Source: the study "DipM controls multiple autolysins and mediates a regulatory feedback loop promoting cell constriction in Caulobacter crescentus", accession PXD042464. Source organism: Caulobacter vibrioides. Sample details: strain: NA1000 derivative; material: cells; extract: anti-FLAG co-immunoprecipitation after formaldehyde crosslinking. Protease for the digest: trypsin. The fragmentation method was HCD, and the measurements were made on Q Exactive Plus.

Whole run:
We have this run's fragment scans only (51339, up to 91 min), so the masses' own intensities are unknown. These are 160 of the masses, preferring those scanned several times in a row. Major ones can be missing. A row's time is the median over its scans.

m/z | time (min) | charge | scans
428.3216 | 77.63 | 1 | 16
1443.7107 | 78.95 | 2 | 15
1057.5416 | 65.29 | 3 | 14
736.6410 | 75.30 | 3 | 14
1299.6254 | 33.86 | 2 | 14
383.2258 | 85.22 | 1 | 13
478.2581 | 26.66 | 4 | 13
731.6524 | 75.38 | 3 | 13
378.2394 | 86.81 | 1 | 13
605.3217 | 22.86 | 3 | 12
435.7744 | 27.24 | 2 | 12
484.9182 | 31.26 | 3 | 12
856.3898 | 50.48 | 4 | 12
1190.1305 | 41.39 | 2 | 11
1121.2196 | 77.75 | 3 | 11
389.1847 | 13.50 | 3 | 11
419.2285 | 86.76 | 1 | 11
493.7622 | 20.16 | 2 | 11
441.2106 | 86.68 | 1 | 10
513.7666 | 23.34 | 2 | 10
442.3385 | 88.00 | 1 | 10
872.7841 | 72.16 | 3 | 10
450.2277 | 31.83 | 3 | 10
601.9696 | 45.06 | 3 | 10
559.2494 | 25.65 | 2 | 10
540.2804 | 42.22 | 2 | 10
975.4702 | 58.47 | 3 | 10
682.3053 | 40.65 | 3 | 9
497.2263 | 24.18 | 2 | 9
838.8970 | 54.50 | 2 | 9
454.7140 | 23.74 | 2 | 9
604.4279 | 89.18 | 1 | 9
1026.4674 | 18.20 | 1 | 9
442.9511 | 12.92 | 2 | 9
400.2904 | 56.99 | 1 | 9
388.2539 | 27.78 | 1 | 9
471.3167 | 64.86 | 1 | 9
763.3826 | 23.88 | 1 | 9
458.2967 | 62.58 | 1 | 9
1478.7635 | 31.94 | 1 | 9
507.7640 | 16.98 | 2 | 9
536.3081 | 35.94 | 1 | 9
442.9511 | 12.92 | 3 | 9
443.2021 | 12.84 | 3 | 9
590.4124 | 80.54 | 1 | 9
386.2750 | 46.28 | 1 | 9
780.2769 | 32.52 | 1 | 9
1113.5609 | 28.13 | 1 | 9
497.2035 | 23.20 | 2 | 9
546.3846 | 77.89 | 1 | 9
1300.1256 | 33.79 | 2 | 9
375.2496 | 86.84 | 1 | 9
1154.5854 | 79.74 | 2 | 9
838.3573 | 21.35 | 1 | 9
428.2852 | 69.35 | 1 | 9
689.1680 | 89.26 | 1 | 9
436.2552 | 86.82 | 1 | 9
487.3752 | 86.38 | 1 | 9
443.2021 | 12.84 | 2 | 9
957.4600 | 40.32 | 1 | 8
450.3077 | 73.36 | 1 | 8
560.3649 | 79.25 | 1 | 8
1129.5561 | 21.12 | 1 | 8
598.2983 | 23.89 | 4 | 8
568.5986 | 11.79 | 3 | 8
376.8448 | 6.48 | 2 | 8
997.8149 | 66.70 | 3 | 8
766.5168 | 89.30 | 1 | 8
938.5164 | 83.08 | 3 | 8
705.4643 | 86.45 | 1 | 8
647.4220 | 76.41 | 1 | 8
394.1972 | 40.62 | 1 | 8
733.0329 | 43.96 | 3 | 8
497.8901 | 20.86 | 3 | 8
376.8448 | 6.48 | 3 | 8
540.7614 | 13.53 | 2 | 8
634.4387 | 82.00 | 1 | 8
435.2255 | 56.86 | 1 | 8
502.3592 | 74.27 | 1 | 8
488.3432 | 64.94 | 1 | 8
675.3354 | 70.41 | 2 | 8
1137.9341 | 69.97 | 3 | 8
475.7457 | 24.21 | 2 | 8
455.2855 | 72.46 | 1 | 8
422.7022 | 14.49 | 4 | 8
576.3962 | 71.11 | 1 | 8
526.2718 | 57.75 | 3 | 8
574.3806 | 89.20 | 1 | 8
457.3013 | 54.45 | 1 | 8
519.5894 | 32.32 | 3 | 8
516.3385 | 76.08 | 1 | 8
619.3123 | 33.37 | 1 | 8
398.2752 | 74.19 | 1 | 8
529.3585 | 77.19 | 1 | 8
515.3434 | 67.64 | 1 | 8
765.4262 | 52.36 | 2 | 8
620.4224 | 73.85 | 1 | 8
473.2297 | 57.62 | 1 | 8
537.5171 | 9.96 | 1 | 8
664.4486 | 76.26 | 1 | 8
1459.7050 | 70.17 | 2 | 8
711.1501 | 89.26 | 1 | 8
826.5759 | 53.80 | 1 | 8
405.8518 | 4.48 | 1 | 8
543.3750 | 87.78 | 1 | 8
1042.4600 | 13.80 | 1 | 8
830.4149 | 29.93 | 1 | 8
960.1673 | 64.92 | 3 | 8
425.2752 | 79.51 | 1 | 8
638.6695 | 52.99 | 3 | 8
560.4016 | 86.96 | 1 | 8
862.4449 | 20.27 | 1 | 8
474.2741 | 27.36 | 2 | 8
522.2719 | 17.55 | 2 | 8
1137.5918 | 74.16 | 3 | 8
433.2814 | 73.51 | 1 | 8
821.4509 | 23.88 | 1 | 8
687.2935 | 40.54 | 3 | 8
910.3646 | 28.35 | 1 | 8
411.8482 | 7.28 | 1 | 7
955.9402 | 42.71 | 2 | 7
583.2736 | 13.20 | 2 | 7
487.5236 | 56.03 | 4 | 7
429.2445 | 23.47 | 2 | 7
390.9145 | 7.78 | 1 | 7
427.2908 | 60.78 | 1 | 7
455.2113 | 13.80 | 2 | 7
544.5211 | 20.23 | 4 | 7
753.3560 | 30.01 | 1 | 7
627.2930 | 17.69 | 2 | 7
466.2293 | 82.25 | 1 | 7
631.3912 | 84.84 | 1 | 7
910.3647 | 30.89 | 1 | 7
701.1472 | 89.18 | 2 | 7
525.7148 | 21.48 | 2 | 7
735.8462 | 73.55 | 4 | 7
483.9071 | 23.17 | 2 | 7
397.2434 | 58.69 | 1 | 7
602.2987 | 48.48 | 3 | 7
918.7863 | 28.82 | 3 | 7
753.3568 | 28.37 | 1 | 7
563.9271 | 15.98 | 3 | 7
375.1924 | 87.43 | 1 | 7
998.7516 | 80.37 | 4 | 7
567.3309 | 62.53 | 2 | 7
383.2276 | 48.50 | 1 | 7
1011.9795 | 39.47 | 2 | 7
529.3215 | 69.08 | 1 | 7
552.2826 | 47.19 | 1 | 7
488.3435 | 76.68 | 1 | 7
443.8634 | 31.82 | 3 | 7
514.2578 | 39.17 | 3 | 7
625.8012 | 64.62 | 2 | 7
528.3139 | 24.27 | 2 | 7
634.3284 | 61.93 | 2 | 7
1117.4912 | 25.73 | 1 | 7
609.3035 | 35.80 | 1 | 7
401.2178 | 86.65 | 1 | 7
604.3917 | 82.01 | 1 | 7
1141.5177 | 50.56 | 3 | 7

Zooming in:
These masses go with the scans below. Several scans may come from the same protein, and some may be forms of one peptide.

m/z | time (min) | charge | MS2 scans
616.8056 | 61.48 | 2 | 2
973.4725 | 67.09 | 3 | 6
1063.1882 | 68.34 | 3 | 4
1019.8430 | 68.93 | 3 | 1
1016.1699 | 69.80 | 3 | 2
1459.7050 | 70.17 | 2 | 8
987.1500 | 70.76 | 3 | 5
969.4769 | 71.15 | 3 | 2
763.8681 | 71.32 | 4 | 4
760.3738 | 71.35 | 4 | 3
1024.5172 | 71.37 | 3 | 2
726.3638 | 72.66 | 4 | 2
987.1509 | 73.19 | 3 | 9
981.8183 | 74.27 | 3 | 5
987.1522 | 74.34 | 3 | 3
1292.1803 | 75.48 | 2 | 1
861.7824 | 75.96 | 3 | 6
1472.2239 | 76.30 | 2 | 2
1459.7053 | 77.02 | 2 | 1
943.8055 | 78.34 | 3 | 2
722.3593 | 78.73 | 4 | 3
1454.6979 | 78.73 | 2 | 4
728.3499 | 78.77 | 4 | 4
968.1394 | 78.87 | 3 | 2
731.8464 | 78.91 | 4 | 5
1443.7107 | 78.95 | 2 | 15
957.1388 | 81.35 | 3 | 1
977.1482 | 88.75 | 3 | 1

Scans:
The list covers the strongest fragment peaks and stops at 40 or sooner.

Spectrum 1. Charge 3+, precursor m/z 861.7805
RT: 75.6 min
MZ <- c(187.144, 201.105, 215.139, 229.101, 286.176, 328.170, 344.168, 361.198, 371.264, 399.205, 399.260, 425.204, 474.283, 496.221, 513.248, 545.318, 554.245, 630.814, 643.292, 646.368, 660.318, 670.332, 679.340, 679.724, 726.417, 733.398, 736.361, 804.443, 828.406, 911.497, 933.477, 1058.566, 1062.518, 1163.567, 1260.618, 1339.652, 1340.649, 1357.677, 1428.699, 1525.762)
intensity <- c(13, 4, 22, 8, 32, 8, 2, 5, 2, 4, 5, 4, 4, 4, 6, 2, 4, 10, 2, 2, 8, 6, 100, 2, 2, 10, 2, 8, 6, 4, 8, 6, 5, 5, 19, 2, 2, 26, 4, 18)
Best hit: TLALPMVANFPAPPTEEASTAIWR
How sure: very strong, 99%
Assignments: [(187.144, "a2"), (201.105, "int(PM-CO)"), (215.139, "b2"), (229.101, "int(PM)"), (286.176, "b3"), (328.170, "int(PMV)"), (344.168, "y2-NH3"), (361.198, "y2"), (371.264, "a4"), (399.205, "int(PMVA)"), (399.260, "b4"), (425.204, "int(PPTE)"), (474.283, "y3"), (513.248, "int(PMVAN)"), (545.318, "y4"), (554.245, "int(PPTEE)"), (630.814, "y11++"), (646.368, "y5"), (660.318, "int(PMVANF)"), (670.332, "y12-H2O++"), (679.340, "y12++"), (726.417, "b7"), (733.398, "y6"), (804.443, "y7"), (828.406, "y15-NH3++"), (911.497, "b9"), (933.477, "y8"), (1058.566, "b10"), (1062.518, "y9"), (1163.567, "y10"), (1260.618, "y11"), (1339.652, "y12-H2O"), (1340.649, "y12-NH3"), (1357.677, "y12"), (1428.699, "y13"), (1525.762, "y14")]

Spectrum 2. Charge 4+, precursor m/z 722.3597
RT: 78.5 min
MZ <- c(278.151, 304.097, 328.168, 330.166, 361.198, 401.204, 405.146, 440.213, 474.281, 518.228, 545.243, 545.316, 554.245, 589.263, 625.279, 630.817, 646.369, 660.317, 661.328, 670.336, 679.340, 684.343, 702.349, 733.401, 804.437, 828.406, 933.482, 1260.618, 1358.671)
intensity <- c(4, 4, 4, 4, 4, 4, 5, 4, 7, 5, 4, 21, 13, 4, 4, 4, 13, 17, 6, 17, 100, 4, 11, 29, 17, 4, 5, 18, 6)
Relative to scan 1, the neutral mass is about 303.09 Da heavier. The peaks in common include scan 1's y4, y5, y6, y7, y8, y11, y11++ and y12++. Shifted by that mass: scan 1's b2 to 518.228 (b5 here), b3 to 589.263 (b6 here), b4 to 702.349 (b7 here).
Best hit: GMDTLALPMVANFPAPPTEEASTAIWR
How sure: very strong, 99%
Assignments: [(304.097, "b3"), (328.168, "int(PMV)"), (330.166, "int(DTL)"), (361.198, "y2"), (401.204, "int(DTLA)"), (405.146, "b4"), (474.281, "y3"), (518.228, "b5"), (545.316, "y4"), (554.245, "int(PPTEE)"), (589.263, "b6"), (625.279, "int(PPTEEA)"), (630.817, "y11++"), (646.369, "y5"), (660.317, "int(PMVANF)"), (670.336, "y12-H2O++"), (679.340, "y12++"), (684.343, "b7-H2O"), (702.349, "b7"), (733.401, "y6"), (804.437, "y7"), (828.406, "y15-NH3++"), (933.482, "y8"), (1260.618, "y11")]

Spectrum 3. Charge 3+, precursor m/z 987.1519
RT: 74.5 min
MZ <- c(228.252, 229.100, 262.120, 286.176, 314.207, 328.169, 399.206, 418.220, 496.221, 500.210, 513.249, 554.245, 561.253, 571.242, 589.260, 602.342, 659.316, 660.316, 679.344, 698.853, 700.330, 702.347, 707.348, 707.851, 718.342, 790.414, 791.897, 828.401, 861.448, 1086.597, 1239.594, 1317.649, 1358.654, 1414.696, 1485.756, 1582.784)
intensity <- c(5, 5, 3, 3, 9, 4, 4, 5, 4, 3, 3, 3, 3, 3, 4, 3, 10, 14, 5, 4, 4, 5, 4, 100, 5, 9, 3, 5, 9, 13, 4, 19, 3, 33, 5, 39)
Best hit: unidentified

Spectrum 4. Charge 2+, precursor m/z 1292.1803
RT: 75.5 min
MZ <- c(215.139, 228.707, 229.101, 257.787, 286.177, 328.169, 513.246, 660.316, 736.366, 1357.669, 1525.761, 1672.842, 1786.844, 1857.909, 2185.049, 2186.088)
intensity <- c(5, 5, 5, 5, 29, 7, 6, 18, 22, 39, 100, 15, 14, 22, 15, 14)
Same neutral mass as scan 1, in a different charge state and at about the same time. Recurring here: that scan's b2, b3, y12 and y14.
Best hit: TLALPMVANFPAPPTEEASTAIWR
How sure: strong, 90%
Assignments: [(215.139, "b2"), (229.101, "int(PM)"), (286.177, "b3"), (328.169, "int(PMV)"), (513.246, "int(PMVAN)"), (660.316, "int(PMVANF)"), (1357.669, "y12"), (1525.761, "y14"), (1672.842, "y15"), (1786.844, "y16"), (1857.909, "y17"), (2185.049, "y20")]

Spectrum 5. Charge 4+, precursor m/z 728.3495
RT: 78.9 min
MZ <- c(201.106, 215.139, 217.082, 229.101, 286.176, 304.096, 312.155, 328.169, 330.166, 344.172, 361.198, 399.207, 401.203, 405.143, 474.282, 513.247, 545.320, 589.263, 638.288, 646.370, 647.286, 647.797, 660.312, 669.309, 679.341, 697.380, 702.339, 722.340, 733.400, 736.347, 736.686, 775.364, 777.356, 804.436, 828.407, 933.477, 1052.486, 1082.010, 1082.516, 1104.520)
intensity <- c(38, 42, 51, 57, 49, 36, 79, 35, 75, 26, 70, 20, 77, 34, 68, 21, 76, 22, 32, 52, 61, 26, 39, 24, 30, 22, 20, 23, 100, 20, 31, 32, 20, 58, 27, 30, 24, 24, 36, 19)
Best hit: GMDTLALPMVANFPAPPTEEASTAIWR with an aluminium ion in place of three protons (+23.958 Da); the site is not settled
How sure: weak, 40%
Assignments: [(201.106, "int(PM-CO)"), (215.139, "int(TL)"), (217.082, "int(DT)"), (229.101, "int(PM)"), (286.176, "int(TLA)"), (304.096, "b3"), (312.155, "int(DTL-H2O)"), (328.169, "int(PMV)"), (330.166, "int(DTL)"), (344.172, "y2-NH3"), (361.198, "y2"), (399.207, "int(PMVA)"), (401.203, "int(DTLA)"), (405.143, "b4"), (474.282, "y3"), (513.247, "int(PMVAN)"), (545.320, "y4"), (589.263, "b6"), (646.370, "y5"), (660.312, "int(PMVANF)"), (733.400, "y6"), (775.364, "y14++"), (804.436, "y7"), (933.477, "y8")]

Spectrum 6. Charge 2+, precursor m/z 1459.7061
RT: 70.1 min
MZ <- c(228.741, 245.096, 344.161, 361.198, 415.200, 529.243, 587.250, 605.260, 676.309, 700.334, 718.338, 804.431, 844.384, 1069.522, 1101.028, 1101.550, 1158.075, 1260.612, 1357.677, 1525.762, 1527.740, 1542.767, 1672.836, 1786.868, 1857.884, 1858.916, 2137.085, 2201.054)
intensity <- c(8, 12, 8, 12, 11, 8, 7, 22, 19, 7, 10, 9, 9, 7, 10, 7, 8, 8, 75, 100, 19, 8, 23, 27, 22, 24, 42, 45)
Relative to scan 2, the neutral mass is about 31.99 Da heavier. Shared peaks include scan 2's y2, y7 and y11.
Best hit: GM(ox)DTLALPM(ox)VANFPAPPTEEASTAIWR
How sure: strong, 90%
Assignments: [(245.096, "int(PM(ox))"), (344.161, "int(PM(ox)V)"), (361.198, "y2"), (415.200, "int(PM(ox)VA)"), (529.243, "int(PM(ox)VAN)"), (587.250, "b6-H2O"), (605.260, "b6"), (676.309, "int(PM(ox)VANF)"), (700.334, "b7-H2O"), (718.338, "b7"), (804.431, "y7"), (1101.028, "y20++"), (1260.612, "y11"), (1357.677, "y12"), (1525.762, "y14"), (1672.836, "y15"), (1786.868, "y16"), (1857.884, "y17"), (2201.054, "y20")]

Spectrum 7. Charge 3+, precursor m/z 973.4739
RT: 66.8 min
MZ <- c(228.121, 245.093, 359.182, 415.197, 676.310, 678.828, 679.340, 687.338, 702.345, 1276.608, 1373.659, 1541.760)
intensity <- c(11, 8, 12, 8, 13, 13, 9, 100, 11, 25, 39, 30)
Best hit: GMDTLALPM(ox)VANFPAPPTEEASTAIW(ox)R
How sure: very weak, 25%
Competing matches: GMDTLALPM(ox)VANFPAPP(ox)TEEASTAIWR [very weak, 5%]
Assignments (top candidate): [(245.093, "int(PM(ox))"), (359.182, "y2-H2O"), (415.197, "int(PM(ox)VA)"), (676.310, "int(PM(ox)VANF)"), (687.338, "y12++"), (702.345, "b7"), (1276.608, "y11"), (1373.659, "y12"), (1541.760, "y14")]

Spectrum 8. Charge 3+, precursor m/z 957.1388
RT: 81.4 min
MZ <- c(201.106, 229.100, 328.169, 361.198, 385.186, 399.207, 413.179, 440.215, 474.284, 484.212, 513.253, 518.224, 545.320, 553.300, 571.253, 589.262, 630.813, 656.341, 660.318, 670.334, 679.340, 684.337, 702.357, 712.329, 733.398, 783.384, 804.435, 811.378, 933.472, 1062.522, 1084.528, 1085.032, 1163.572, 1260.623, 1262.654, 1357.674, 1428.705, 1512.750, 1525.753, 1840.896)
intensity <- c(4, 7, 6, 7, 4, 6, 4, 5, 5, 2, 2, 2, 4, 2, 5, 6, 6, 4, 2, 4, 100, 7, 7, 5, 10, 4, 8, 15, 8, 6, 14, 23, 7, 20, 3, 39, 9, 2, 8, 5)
Against scan 2, the neutral mass is about 17.02 Da lighter. The peaks in common include that scan's y3, y4, y6, y7, y8, y11, y11++ and y12++.
Best hit: GMDTLALPMVAN(-nh3)FPAPPTEEASTAIWR
How sure: moderate, 70%
Assignments: [(201.106, "int(PM-CO)"), (229.100, "int(PM)"), (328.169, "int(PMV)"), (361.198, "y2"), (399.207, "int(PMVA)"), (413.179, "int(AN(-nh3)FP)"), (474.284, "y3"), (518.224, "b5"), (545.320, "y4"), (571.253, "b6-H2O"), (589.262, "b6"), (630.813, "y11++"), (670.334, "y12-H2O++"), (679.340, "y12++"), (684.337, "b7-H2O"), (702.357, "b7"), (733.398, "y6"), (804.435, "y7"), (933.472, "y8"), (1062.522, "y9"), (1084.528, "y20++"), (1085.032, "y20++ 13C"), (1163.572, "y10"), (1260.623, "y11"), (1357.674, "y12"), (1428.705, "y13"), (1525.753, "y14"), (1840.896, "y17")]

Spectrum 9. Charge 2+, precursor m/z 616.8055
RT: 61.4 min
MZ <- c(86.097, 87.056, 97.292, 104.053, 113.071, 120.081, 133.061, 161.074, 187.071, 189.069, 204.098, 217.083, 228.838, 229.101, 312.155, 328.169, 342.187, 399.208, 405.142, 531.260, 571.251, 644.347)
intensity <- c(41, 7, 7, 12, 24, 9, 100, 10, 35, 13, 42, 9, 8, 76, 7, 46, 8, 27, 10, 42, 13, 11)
Best hit: GMDTLALPMVAN
How sure: very strong, 99%
Assignments: [(86.097, "L/I immonium"), (87.056, "N immonium"), (104.053, "M immonium"), (133.061, "y1"), (161.074, "a2"), (187.071, "y2-NH3"), (189.069, "b2"), (204.098, "y2"), (217.083, "int(DT)"), (229.101, "int(PM)"), (328.169, "int(PMV)"), (342.187, "int(LPM)"), (399.208, "int(PMVA)"), (405.142, "b4"), (531.260, "y5"), (571.251, "b6-H2O"), (644.347, "y6")]

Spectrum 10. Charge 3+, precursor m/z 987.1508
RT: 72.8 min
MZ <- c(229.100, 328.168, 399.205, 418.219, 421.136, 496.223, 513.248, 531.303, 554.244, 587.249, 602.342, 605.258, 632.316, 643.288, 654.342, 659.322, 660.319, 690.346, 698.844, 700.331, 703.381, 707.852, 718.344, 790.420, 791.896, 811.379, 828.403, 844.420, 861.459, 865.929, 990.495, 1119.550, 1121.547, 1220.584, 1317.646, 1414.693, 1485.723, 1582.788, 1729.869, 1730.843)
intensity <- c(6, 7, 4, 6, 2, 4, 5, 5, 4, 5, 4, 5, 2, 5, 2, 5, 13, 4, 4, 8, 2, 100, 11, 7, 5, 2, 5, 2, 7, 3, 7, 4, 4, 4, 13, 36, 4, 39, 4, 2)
Best hit: unknown

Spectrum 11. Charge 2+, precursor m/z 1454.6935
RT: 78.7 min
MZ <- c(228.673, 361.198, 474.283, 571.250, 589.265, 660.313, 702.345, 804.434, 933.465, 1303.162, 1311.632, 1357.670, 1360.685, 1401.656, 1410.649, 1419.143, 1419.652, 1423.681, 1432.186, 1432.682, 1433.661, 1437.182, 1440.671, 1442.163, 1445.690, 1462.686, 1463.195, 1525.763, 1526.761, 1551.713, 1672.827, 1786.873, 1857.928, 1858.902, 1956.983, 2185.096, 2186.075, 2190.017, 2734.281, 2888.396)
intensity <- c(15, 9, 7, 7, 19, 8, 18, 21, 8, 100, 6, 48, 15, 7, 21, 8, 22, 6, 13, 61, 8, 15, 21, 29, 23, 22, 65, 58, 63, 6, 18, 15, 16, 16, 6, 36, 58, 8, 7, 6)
Best hit: no reliable match

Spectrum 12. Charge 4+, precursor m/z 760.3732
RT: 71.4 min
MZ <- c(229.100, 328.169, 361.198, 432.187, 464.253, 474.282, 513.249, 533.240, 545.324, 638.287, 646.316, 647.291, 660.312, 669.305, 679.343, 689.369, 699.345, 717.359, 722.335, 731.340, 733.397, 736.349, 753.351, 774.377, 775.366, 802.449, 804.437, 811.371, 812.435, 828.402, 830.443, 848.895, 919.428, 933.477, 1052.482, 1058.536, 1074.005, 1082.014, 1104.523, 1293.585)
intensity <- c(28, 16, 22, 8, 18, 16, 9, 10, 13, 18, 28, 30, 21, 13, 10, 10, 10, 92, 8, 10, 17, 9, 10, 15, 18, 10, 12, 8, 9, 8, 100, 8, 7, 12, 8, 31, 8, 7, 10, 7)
Relative to scan 2, the neutral mass is about 152.05 Da heavier. Recurring here: that scan's y2, y3, y4, y6, y7 and y8.
Best hit: KGMDTLALPMVANFPAPPTEEASTAIWR and an aluminium ion in place of three protons (+23.958 Da), position not fixed by the fragments
How sure: strong, 90%
Assignments: [(229.100, "int(PM)"), (328.169, "int(PMV)"), (361.198, "y2"), (432.187, "b4"), (464.253, "b9++"), (474.282, "y3"), (513.249, "int(PMVAN)"), (533.240, "b5"), (545.324, "y4"), (646.316, "b6"), (660.312, "int(PMVANF)"), (689.369, "a7"), (699.345, "b7-H2O"), (717.359, "b7"), (733.397, "y6"), (775.366, "y14++"), (802.449, "a8"), (804.437, "y7"), (812.435, "b8-H2O"), (830.443, "b8"), (848.895, "y15++"), (933.477, "y8"), (1058.536, "b10")]

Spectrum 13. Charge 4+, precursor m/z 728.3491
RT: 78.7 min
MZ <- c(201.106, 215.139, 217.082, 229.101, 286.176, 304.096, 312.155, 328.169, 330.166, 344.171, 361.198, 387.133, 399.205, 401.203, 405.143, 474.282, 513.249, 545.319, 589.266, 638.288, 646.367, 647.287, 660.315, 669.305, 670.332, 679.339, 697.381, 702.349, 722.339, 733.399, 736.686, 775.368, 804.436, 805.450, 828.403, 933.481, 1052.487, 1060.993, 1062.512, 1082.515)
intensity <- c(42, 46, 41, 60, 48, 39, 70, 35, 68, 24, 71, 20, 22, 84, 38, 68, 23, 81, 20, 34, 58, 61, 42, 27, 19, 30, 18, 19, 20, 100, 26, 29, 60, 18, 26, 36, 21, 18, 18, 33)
Best hit: unidentified

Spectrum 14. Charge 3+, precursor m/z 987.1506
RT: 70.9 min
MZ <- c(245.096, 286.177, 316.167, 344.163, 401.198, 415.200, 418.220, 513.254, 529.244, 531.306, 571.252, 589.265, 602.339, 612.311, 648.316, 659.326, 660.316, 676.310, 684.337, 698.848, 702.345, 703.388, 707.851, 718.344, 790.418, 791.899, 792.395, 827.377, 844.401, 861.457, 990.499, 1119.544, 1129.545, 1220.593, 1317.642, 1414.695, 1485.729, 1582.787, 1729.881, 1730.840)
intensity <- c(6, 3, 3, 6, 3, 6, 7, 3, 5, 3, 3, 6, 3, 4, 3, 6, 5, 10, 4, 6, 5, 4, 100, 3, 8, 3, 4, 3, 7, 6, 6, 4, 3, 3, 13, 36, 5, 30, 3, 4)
Best hit: no reliable match

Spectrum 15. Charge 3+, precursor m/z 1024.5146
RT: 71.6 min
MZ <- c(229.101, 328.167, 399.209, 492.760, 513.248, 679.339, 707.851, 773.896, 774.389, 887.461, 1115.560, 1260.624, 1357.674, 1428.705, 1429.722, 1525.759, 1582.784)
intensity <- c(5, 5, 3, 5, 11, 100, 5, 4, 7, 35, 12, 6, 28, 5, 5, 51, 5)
Best hit: (cam)-KGMDTLALPMVANFPAPPTEEASTAIWR
How sure: very weak, 30%
Assignments: [(229.101, "int(PM)"), (328.167, "int(PMV)"), (399.209, "int(PMVA)"), (492.760, "b9++"), (513.248, "int(PMVAN)"), (679.339, "y12++"), (773.896, "b14++"), (774.389, "b7"), (887.461, "b8"), (1115.560, "b10"), (1260.624, "y11"), (1357.674, "y12"), (1428.705, "y13"), (1525.759, "y14")]

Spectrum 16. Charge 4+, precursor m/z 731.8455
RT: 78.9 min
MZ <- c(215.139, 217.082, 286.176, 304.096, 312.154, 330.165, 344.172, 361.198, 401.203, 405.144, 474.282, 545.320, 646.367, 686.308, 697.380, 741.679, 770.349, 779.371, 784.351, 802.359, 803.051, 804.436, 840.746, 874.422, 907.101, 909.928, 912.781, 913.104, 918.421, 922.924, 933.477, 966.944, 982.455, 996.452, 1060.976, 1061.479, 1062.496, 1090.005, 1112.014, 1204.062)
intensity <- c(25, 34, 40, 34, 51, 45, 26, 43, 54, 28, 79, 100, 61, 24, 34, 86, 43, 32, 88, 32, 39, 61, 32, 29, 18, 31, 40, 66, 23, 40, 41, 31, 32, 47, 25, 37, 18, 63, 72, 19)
Best hit: GMDTLALPMVANFPAPPTEEASTAIWR with a calcium ion in place of two protons (+37.947 Da); the site is not settled
How sure: weak, 40%
Assignments: [(286.176, "int(TLA)"), (304.096, "b3"), (312.154, "int(DTL-H2O)"), (330.165, "int(DTL)"), (344.172, "y2-NH3"), (361.198, "y2"), (401.203, "int(DTLA)"), (405.144, "b4"), (474.282, "y3"), (545.320, "y4"), (646.367, "y5"), (804.436, "y7"), (933.477, "y8"), (1112.014, "y20++")]

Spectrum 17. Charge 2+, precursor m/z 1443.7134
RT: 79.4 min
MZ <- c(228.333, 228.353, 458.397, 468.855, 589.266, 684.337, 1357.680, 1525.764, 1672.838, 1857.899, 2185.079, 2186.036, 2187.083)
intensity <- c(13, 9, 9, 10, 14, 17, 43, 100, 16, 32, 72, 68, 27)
Compared with scan 6, the neutral mass is about 31.99 Da lighter. Shared peaks include that scan's y12, y14, y15 and y17.
Best hit: GMDTLALPMVANFPAPPTEEASTAIWR
How sure: weak, 60%
Assignments: [(589.266, "b6"), (684.337, "b7-H2O"), (1357.680, "y12"), (1525.764, "y14"), (1672.838, "y15"), (1857.899, "y17"), (2185.079, "y20")]

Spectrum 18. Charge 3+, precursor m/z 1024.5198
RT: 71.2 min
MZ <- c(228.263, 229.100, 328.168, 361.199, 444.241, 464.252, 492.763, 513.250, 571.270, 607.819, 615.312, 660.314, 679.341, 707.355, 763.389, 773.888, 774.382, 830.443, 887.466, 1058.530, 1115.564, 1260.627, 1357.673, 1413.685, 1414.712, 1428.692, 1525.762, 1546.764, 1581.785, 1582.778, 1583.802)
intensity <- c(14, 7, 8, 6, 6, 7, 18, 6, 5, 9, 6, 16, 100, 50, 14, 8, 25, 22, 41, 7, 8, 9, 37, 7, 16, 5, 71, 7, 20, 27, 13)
Best hit: (cam)-KGMDTLALPMVANFPAPPTEEASTAIWR
How sure: very weak, 20%
Competing matches: KGM(cam)DTLALPMVANFPAPPTEEASTAIWR [very weak, 10%]; KGMD(cam)TLALPMVANFPAPPTEEASTAIWR [very weak, 5%]
Assignments (top candidate): [(229.100, "int(PM)"), (328.168, "int(PMV)"), (361.199, "y2"), (444.241, "b8++"), (464.252, "int(PAPPT)"), (492.763, "b9++"), (513.250, "int(PMVAN)"), (607.819, "b11++"), (660.314, "int(PMVANF)"), (679.341, "y12++"), (763.389, "y14++"), (773.888, "b14++"), (774.382, "b7"), (887.466, "b8"), (1115.564, "b10"), (1260.627, "y11"), (1357.673, "y12"), (1525.762, "y14"), (1546.764, "b14")]

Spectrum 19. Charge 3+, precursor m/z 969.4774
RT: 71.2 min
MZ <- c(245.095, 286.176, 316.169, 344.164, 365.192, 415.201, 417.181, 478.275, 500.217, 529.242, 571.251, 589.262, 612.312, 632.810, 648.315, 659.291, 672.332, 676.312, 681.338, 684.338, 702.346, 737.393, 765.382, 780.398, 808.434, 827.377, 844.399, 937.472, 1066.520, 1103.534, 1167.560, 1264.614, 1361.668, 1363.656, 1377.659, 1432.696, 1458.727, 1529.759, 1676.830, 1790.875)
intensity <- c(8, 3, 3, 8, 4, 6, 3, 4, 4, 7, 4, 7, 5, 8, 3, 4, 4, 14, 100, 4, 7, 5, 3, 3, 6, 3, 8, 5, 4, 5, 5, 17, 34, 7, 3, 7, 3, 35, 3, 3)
Best hit: GMDTLALPM(ox)VANFPAPPTEEASTAIW(kyn)R
How sure: moderate, 80%
Competing matches: GMDTLALP(ox)MVANFPAPPTEEASTAIW(kyn)R [very weak, 5%]
Assignments (top candidate): [(245.095, "int(PM(ox))"), (286.176, "int(TLA)"), (344.164, "int(PM(ox)V)"), (365.192, "y2"), (415.201, "int(PM(ox)VA)"), (478.275, "y3"), (500.217, "b5-H2O"), (529.242, "int(PM(ox)VAN)"), (571.251, "b6-H2O"), (589.262, "b6"), (632.810, "y11++"), (672.332, "y12-H2O++"), (676.312, "int(PM(ox)VANF)"), (681.338, "y12++"), (684.338, "b7-H2O"), (702.346, "b7"), (737.393, "y6"), (765.382, "y14++"), (808.434, "y7"), (937.472, "y8"), (1066.520, "y9"), (1167.560, "y10"), (1264.614, "y11"), (1361.668, "y12"), (1377.659, "b13"), (1432.696, "y13"), (1529.759, "y14"), (1676.830, "y15"), (1790.875, "y16")]

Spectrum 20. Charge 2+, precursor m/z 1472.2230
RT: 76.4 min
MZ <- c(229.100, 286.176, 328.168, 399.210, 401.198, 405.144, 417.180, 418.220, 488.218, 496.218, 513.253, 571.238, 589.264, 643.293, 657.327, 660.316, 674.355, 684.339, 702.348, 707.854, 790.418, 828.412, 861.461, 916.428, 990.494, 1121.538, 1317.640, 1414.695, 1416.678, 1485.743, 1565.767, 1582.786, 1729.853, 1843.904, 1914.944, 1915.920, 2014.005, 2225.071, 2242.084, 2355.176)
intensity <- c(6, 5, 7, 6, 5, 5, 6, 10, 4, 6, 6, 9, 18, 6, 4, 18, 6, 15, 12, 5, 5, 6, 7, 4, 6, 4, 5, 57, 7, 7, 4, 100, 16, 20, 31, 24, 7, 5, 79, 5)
Best hit: none found

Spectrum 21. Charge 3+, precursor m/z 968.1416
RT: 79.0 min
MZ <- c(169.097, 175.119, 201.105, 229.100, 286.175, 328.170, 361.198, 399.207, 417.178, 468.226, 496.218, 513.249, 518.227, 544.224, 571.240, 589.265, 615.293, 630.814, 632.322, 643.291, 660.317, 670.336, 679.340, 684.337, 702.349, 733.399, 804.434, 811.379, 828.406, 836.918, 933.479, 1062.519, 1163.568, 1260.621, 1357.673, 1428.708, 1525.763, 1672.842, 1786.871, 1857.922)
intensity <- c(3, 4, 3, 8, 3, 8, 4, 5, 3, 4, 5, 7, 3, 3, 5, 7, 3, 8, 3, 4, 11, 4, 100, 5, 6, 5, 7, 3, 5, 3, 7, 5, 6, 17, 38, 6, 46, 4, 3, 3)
Relative to scan 6, the neutral mass is about 15.99 Da lighter. Shared peaks include scan 6's y2, y7, y11, y12, y14, y15, y16 and y17. Moved by the same mass: scan 6's b6 to 589.265, b7 to 702.349.
Best hit: GMDTLALPM(ox)VANFPAPPTEEASTAIWR
How sure: very strong, 98%
Assignments: [(169.097, "int(PA)"), (175.119, "y1"), (286.175, "int(TLA)"), (361.198, "y2"), (518.227, "b5"), (589.265, "b6"), (630.814, "y11++"), (670.336, "y12-H2O++"), (679.340, "y12++"), (684.337, "b7-H2O"), (702.349, "b7"), (733.399, "y6"), (804.434, "y7"), (828.406, "y15-NH3++"), (836.918, "y15++"), (933.479, "y8"), (1062.519, "y9"), (1163.568, "y10"), (1260.621, "y11"), (1357.673, "y12"), (1428.708, "y13"), (1525.763, "y14"), (1672.842, "y15"), (1786.871, "y16"), (1857.922, "y17")]

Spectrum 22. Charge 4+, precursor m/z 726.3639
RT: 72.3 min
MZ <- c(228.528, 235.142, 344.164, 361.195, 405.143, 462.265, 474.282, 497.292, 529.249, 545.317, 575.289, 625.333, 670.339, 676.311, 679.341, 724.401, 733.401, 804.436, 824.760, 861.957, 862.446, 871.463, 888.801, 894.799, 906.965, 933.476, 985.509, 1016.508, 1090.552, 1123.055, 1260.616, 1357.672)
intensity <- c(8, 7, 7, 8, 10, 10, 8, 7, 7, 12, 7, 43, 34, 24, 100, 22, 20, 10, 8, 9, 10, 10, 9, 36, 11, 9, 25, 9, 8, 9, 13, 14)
Same neutral mass as scan 21, in a different charge state, but 7 min earlier. The peaks in common include that scan's y2, y6, y7, y8, y11, y12 and y12++.
Best hit: GMDTLALPM(ox)VANFPAPPTEEASTAIWR
How sure: strong, 85%
Competing matches: GM(ox)DTLALPMVANFPAPPTEEASTAIWR [very weak, 5%]
Assignments (top candidate): [(344.164, "int(PM(ox)V)"), (361.195, "y2"), (405.143, "b4"), (474.282, "y3"), (545.317, "y4"), (670.339, "y12-H2O++"), (676.311, "int(PM(ox)VANF)"), (679.341, "y12++"), (733.401, "y6"), (804.436, "y7"), (933.476, "y8"), (1260.616, "y11"), (1357.672, "y12")]
Probably co-isolated: GYPLLDHHFTPRPGAAETAFVYSISR/4 at m/z 726.37, with y4 462.265, y5 625.333, y6 724.401, y7 871.463

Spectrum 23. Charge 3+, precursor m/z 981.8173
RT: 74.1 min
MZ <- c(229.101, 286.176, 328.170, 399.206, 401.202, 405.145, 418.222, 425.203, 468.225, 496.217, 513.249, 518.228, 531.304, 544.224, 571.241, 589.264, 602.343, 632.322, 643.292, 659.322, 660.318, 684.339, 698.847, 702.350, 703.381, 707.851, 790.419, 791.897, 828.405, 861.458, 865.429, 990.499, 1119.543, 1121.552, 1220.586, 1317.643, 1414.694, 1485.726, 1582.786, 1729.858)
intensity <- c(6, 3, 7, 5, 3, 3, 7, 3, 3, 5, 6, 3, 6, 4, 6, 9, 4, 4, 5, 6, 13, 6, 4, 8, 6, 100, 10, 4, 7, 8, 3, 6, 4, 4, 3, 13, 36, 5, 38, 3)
Best hit: no peptide assigned

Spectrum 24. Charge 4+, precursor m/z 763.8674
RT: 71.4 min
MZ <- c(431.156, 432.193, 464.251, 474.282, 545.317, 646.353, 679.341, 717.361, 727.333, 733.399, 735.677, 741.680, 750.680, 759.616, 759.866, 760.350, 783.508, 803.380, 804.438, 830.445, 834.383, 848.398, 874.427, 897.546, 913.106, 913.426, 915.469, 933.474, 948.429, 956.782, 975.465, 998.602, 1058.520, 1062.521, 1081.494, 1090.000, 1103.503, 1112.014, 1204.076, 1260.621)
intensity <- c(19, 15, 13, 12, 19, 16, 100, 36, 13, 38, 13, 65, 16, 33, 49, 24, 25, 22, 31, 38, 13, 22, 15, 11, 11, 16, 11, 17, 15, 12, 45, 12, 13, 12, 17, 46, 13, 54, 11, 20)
Best hit: none found

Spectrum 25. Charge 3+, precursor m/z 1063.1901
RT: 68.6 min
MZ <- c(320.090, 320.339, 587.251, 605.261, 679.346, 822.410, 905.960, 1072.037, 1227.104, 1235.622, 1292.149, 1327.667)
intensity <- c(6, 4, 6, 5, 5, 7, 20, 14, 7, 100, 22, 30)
Best hit: GM(ox)DTLALPMVANFPAPPTEEASTAIWRER
How sure: weak, 60%
Assignments: [(320.090, "b3"), (587.251, "b6-H2O"), (605.261, "b6"), (905.960, "y16++"), (1072.037, "y19++"), (1227.104, "y22-NH3++"), (1235.622, "y22++"), (1292.149, "y23++"), (1327.667, "y24++")]

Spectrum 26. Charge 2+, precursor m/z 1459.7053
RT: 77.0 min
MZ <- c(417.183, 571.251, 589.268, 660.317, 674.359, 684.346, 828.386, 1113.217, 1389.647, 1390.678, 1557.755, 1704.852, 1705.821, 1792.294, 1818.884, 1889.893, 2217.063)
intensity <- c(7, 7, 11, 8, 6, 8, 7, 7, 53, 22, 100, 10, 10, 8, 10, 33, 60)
Best hit: GMDTLALPMVANFPAPPTEEASTAIW(diox)R
How sure: very weak, 30%
Assignments: [(571.251, "b6-H2O"), (589.268, "b6"), (660.317, "int(PMVANF)"), (684.346, "b7-H2O"), (1389.647, "y12"), (1557.755, "y14"), (1704.852, "y15"), (1705.821, "b17-H2O"), (1818.884, "y16"), (1889.893, "y17"), (2217.063, "y20")]

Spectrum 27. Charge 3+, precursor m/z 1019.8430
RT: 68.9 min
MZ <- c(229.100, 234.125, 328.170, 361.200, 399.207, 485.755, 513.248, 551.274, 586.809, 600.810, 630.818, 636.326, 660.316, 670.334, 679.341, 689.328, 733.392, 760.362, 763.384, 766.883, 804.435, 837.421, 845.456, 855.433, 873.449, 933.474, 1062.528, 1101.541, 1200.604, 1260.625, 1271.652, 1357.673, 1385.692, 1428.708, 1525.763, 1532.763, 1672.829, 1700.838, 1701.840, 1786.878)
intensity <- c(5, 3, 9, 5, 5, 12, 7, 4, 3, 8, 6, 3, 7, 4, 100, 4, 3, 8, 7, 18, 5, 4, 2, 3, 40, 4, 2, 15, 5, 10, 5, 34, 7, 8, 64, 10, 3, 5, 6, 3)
Relative to scan 12, this peptide measures about 19.04 Da heavier. Recurring here: scan 12's y2, y6, y7 and y8.
Best hit: (carb)-KGMDTLALPMVANFPAPPTEEASTAIWR
How sure: weak, 60%
Assignments: [(229.100, "b4-H2O++"), (328.170, "int(PMV)"), (361.200, "y2"), (399.207, "int(PMVA)"), (485.755, "b9++"), (513.248, "int(PMVAN)"), (551.274, "b10++"), (600.810, "b11++"), (630.818, "y11++"), (636.326, "b12++"), (660.316, "int(PMVANF)"), (670.334, "y12-H2O++"), (679.341, "y12++"), (689.328, "b6"), (733.392, "y6"), (760.362, "b7"), (763.384, "y14++"), (766.883, "b14++"), (804.435, "y7"), (845.456, "a8"), (855.433, "b8-H2O"), (873.449, "b8"), (933.474, "y8"), (1062.528, "y9"), (1101.541, "b10"), (1200.604, "b11"), (1260.625, "y11"), (1271.652, "b12"), (1357.673, "y12"), (1385.692, "b13"), (1428.708, "y13"), (1525.763, "y14"), (1532.763, "b14"), (1672.829, "y15"), (1700.838, "b16"), (1701.840, "b16 13C"), (1786.878, "y16")]

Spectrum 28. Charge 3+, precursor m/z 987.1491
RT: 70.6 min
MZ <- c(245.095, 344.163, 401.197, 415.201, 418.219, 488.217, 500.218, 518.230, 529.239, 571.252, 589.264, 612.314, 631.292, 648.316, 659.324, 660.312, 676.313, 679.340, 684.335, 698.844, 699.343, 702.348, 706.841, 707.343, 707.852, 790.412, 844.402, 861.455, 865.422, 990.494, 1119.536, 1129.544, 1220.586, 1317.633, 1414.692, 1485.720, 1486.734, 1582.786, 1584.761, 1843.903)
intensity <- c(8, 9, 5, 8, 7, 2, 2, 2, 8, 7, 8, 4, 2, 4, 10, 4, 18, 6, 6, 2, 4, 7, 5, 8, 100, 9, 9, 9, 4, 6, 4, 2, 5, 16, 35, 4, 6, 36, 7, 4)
Best hit: no confident match

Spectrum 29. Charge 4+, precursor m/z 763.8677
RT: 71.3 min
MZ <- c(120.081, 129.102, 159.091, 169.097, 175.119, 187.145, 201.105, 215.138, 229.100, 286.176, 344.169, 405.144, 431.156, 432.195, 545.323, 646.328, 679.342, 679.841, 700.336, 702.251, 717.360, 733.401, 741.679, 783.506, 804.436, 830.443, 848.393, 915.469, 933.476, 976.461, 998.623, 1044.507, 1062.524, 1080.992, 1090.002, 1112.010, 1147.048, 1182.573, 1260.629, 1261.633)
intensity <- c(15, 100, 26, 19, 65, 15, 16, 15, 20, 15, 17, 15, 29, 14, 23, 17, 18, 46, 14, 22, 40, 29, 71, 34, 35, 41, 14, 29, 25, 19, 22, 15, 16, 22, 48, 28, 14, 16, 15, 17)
Best hit: unassigned

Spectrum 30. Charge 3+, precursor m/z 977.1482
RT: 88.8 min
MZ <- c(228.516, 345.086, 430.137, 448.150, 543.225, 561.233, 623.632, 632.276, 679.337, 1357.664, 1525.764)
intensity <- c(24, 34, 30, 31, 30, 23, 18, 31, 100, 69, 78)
Best hit: (carb)-GMDTLALPMVANFPAPPTEEASTAIWR
How sure: weak, 40%
Assignments: [(430.137, "b4-H2O"), (448.150, "b4"), (543.225, "b5-H2O"), (561.233, "b5"), (632.276, "b6"), (679.337, "y12++"), (1357.664, "y12"), (1525.764, "y14")]

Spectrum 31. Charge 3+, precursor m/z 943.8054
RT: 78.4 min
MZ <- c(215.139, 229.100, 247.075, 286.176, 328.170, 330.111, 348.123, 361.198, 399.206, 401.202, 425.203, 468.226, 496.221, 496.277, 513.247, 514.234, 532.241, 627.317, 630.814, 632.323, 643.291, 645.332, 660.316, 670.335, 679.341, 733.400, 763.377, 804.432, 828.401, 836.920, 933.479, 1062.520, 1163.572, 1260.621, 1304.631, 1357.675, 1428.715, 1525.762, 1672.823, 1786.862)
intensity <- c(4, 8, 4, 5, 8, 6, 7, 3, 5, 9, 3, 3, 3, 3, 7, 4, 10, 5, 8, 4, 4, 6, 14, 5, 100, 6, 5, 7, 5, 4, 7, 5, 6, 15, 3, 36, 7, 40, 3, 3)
Relative to scan 2, this peptide measures about 57.02 Da lighter. The peaks in common include that scan's y2, y6, y7, y8, y11, y11++ and y12++. Moved by the same mass: scan 2's b3 to 247.075 (b2 here), b4 to 348.123 (b3 here), b6 to 532.241 (b5 here), b7 to 645.332 (b6 here).
Best hit: MDTLALPMVANFPAPPTEEASTAIWR
How sure: very strong, 99%
Assignments: [(215.139, "int(TL)"), (229.100, "int(PM)"), (247.075, "b2"), (286.176, "int(TLA)"), (328.170, "int(PMV)"), (330.111, "b3-H2O"), (348.123, "b3"), (361.198, "y2"), (399.206, "int(PMVA)"), (401.202, "int(DTLA)"), (425.203, "int(PPTE)"), (513.247, "int(PMVAN)"), (514.234, "b5-H2O"), (532.241, "b5"), (627.317, "b6-H2O"), (630.814, "y11++"), (645.332, "b6"), (660.316, "int(PMVANF)"), (670.335, "y12-H2O++"), (679.341, "y12++"), (733.400, "y6"), (804.432, "y7"), (828.401, "y15-NH3++"), (836.920, "y15++"), (933.479, "y8"), (1062.520, "y9"), (1163.572, "y10"), (1260.621, "y11"), (1304.631, "b12"), (1357.675, "y12"), (1428.715, "y13"), (1525.762, "y14"), (1672.823, "y15"), (1786.862, "y16")]

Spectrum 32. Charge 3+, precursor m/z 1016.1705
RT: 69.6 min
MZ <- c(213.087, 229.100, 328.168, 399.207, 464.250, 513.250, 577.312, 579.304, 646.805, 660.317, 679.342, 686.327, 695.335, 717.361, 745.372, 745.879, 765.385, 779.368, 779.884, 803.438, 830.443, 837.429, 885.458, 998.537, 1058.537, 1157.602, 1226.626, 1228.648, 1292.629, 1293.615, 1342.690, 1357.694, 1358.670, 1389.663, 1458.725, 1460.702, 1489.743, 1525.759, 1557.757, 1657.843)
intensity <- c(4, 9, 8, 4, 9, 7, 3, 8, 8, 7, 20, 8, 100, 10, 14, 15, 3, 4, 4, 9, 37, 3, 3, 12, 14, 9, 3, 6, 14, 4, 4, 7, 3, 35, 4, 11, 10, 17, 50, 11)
Best hit: KGMDTLALPMVANFPAPPTEEASTAIW(diox)R
How sure: very weak, 35%
Assignments: [(229.100, "int(PM)"), (328.168, "int(PMV)"), (399.207, "int(PMVA)"), (464.250, "b9++"), (513.250, "int(PMVAN)"), (577.312, "y4"), (579.304, "b11++"), (646.805, "y11++"), (660.317, "int(PMVANF)"), (686.327, "y12-H2O++"), (695.335, "y12++"), (717.361, "b7"), (745.372, "b14++"), (745.879, "b14++ 13C"), (765.385, "y6"), (779.368, "y14++"), (830.443, "b8"), (1058.537, "b10"), (1157.602, "b11"), (1228.648, "b12"), (1292.629, "y11"), (1342.690, "b13"), (1389.663, "y12"), (1460.702, "y13"), (1489.743, "b14"), (1557.757, "y14"), (1657.843, "b16")]

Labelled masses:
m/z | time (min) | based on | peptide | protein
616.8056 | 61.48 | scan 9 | GMDTLALPMVAN | sdpA
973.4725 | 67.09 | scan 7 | GMDTLALPM(ox)VANFPAPPTEEASTAIW(ox)R (only a guess) | sdpA, if the peptide is right
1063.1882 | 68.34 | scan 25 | GM(ox)DTLALPMVANFPAPPTEEASTAIWRER (uncertain) | sdpA, if the peptide is right
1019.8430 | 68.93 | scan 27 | (carb)-KGMDTLALPMVANFPAPPTEEASTAIWR (uncertain) | sdpA, if the peptide is right
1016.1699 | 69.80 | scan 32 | KGMDTLALPMVANFPAPPTEEASTAIW(diox)R (only a guess) | sdpA, if the peptide is right
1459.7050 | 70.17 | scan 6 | GM(ox)DTLALPM(ox)VANFPAPPTEEASTAIWR | sdpA
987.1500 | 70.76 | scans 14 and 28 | unknown | -
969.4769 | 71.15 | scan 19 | GMDTLALPM(ox)VANFPAPPTEEASTAIW(kyn)R (site uncertain) | sdpA
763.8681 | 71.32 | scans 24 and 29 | unknown | -
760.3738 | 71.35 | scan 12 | KGMDTLALPMVANFPAPPTEEASTAIWR with an aluminium ion in place of three protons (+23.958 Da); the site is not settled | sdpA
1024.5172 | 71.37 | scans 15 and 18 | (cam)-KGMDTLALPMVANFPAPPTEEASTAIWR (only a guess) | sdpA, if the peptide is right
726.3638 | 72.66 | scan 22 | GMDTLALPM(ox)VANFPAPPTEEASTAIWR (site uncertain) | sdpA
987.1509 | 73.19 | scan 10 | unknown | -
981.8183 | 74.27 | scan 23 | unknown | -
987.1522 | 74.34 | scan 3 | unknown | -
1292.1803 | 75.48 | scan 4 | TLALPMVANFPAPPTEEASTAIWR | sdpA
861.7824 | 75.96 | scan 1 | TLALPMVANFPAPPTEEASTAIWR | sdpA
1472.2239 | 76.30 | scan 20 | unknown | -
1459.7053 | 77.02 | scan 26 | GMDTLALPMVANFPAPPTEEASTAIW(diox)R (only a guess) | sdpA, if the peptide is right
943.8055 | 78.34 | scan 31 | MDTLALPMVANFPAPPTEEASTAIWR | sdpA
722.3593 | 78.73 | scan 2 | GMDTLALPMVANFPAPPTEEASTAIWR | sdpA
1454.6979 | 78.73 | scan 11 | unknown | -
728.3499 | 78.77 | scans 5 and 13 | GMDTLALPMVANFPAPPTEEASTAIWR plus an aluminium ion in place of three protons (+23.958 Da), site not determined (only a guess) | sdpA, if the peptide is right
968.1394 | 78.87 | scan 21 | GMDTLALPM(ox)VANFPAPPTEEASTAIWR | sdpA
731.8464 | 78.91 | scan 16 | GMDTLALPMVANFPAPPTEEASTAIWR, carrying a calcium ion in place of two protons (+37.947 Da) at an undetermined site (only a guess) | sdpA, if the peptide is right
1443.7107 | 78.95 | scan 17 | GMDTLALPMVANFPAPPTEEASTAIWR (uncertain) | sdpA, if the peptide is right
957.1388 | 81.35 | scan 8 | GMDTLALPMVAN(-nh3)FPAPPTEEASTAIWR (uncertain) | sdpA, if the peptide is right
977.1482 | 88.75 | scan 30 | (carb)-GMDTLALPMVANFPAPPTEEASTAIWR (only a guess) | sdpA, if the peptide is right

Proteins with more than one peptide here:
- Scans 1, 2, 4, 6, 9, 12, 19, 21, 22 and 31: 5 peptides of Soluble lytic murein transglycosylase SdpA (sdpA, A0A0H3C7P1). These scans cover residues 278-305 of its 699 residues. Scans 5, 7, 8, 15, 16, 17, 18, 25, 26, 27, 30 and 32 may belong here too.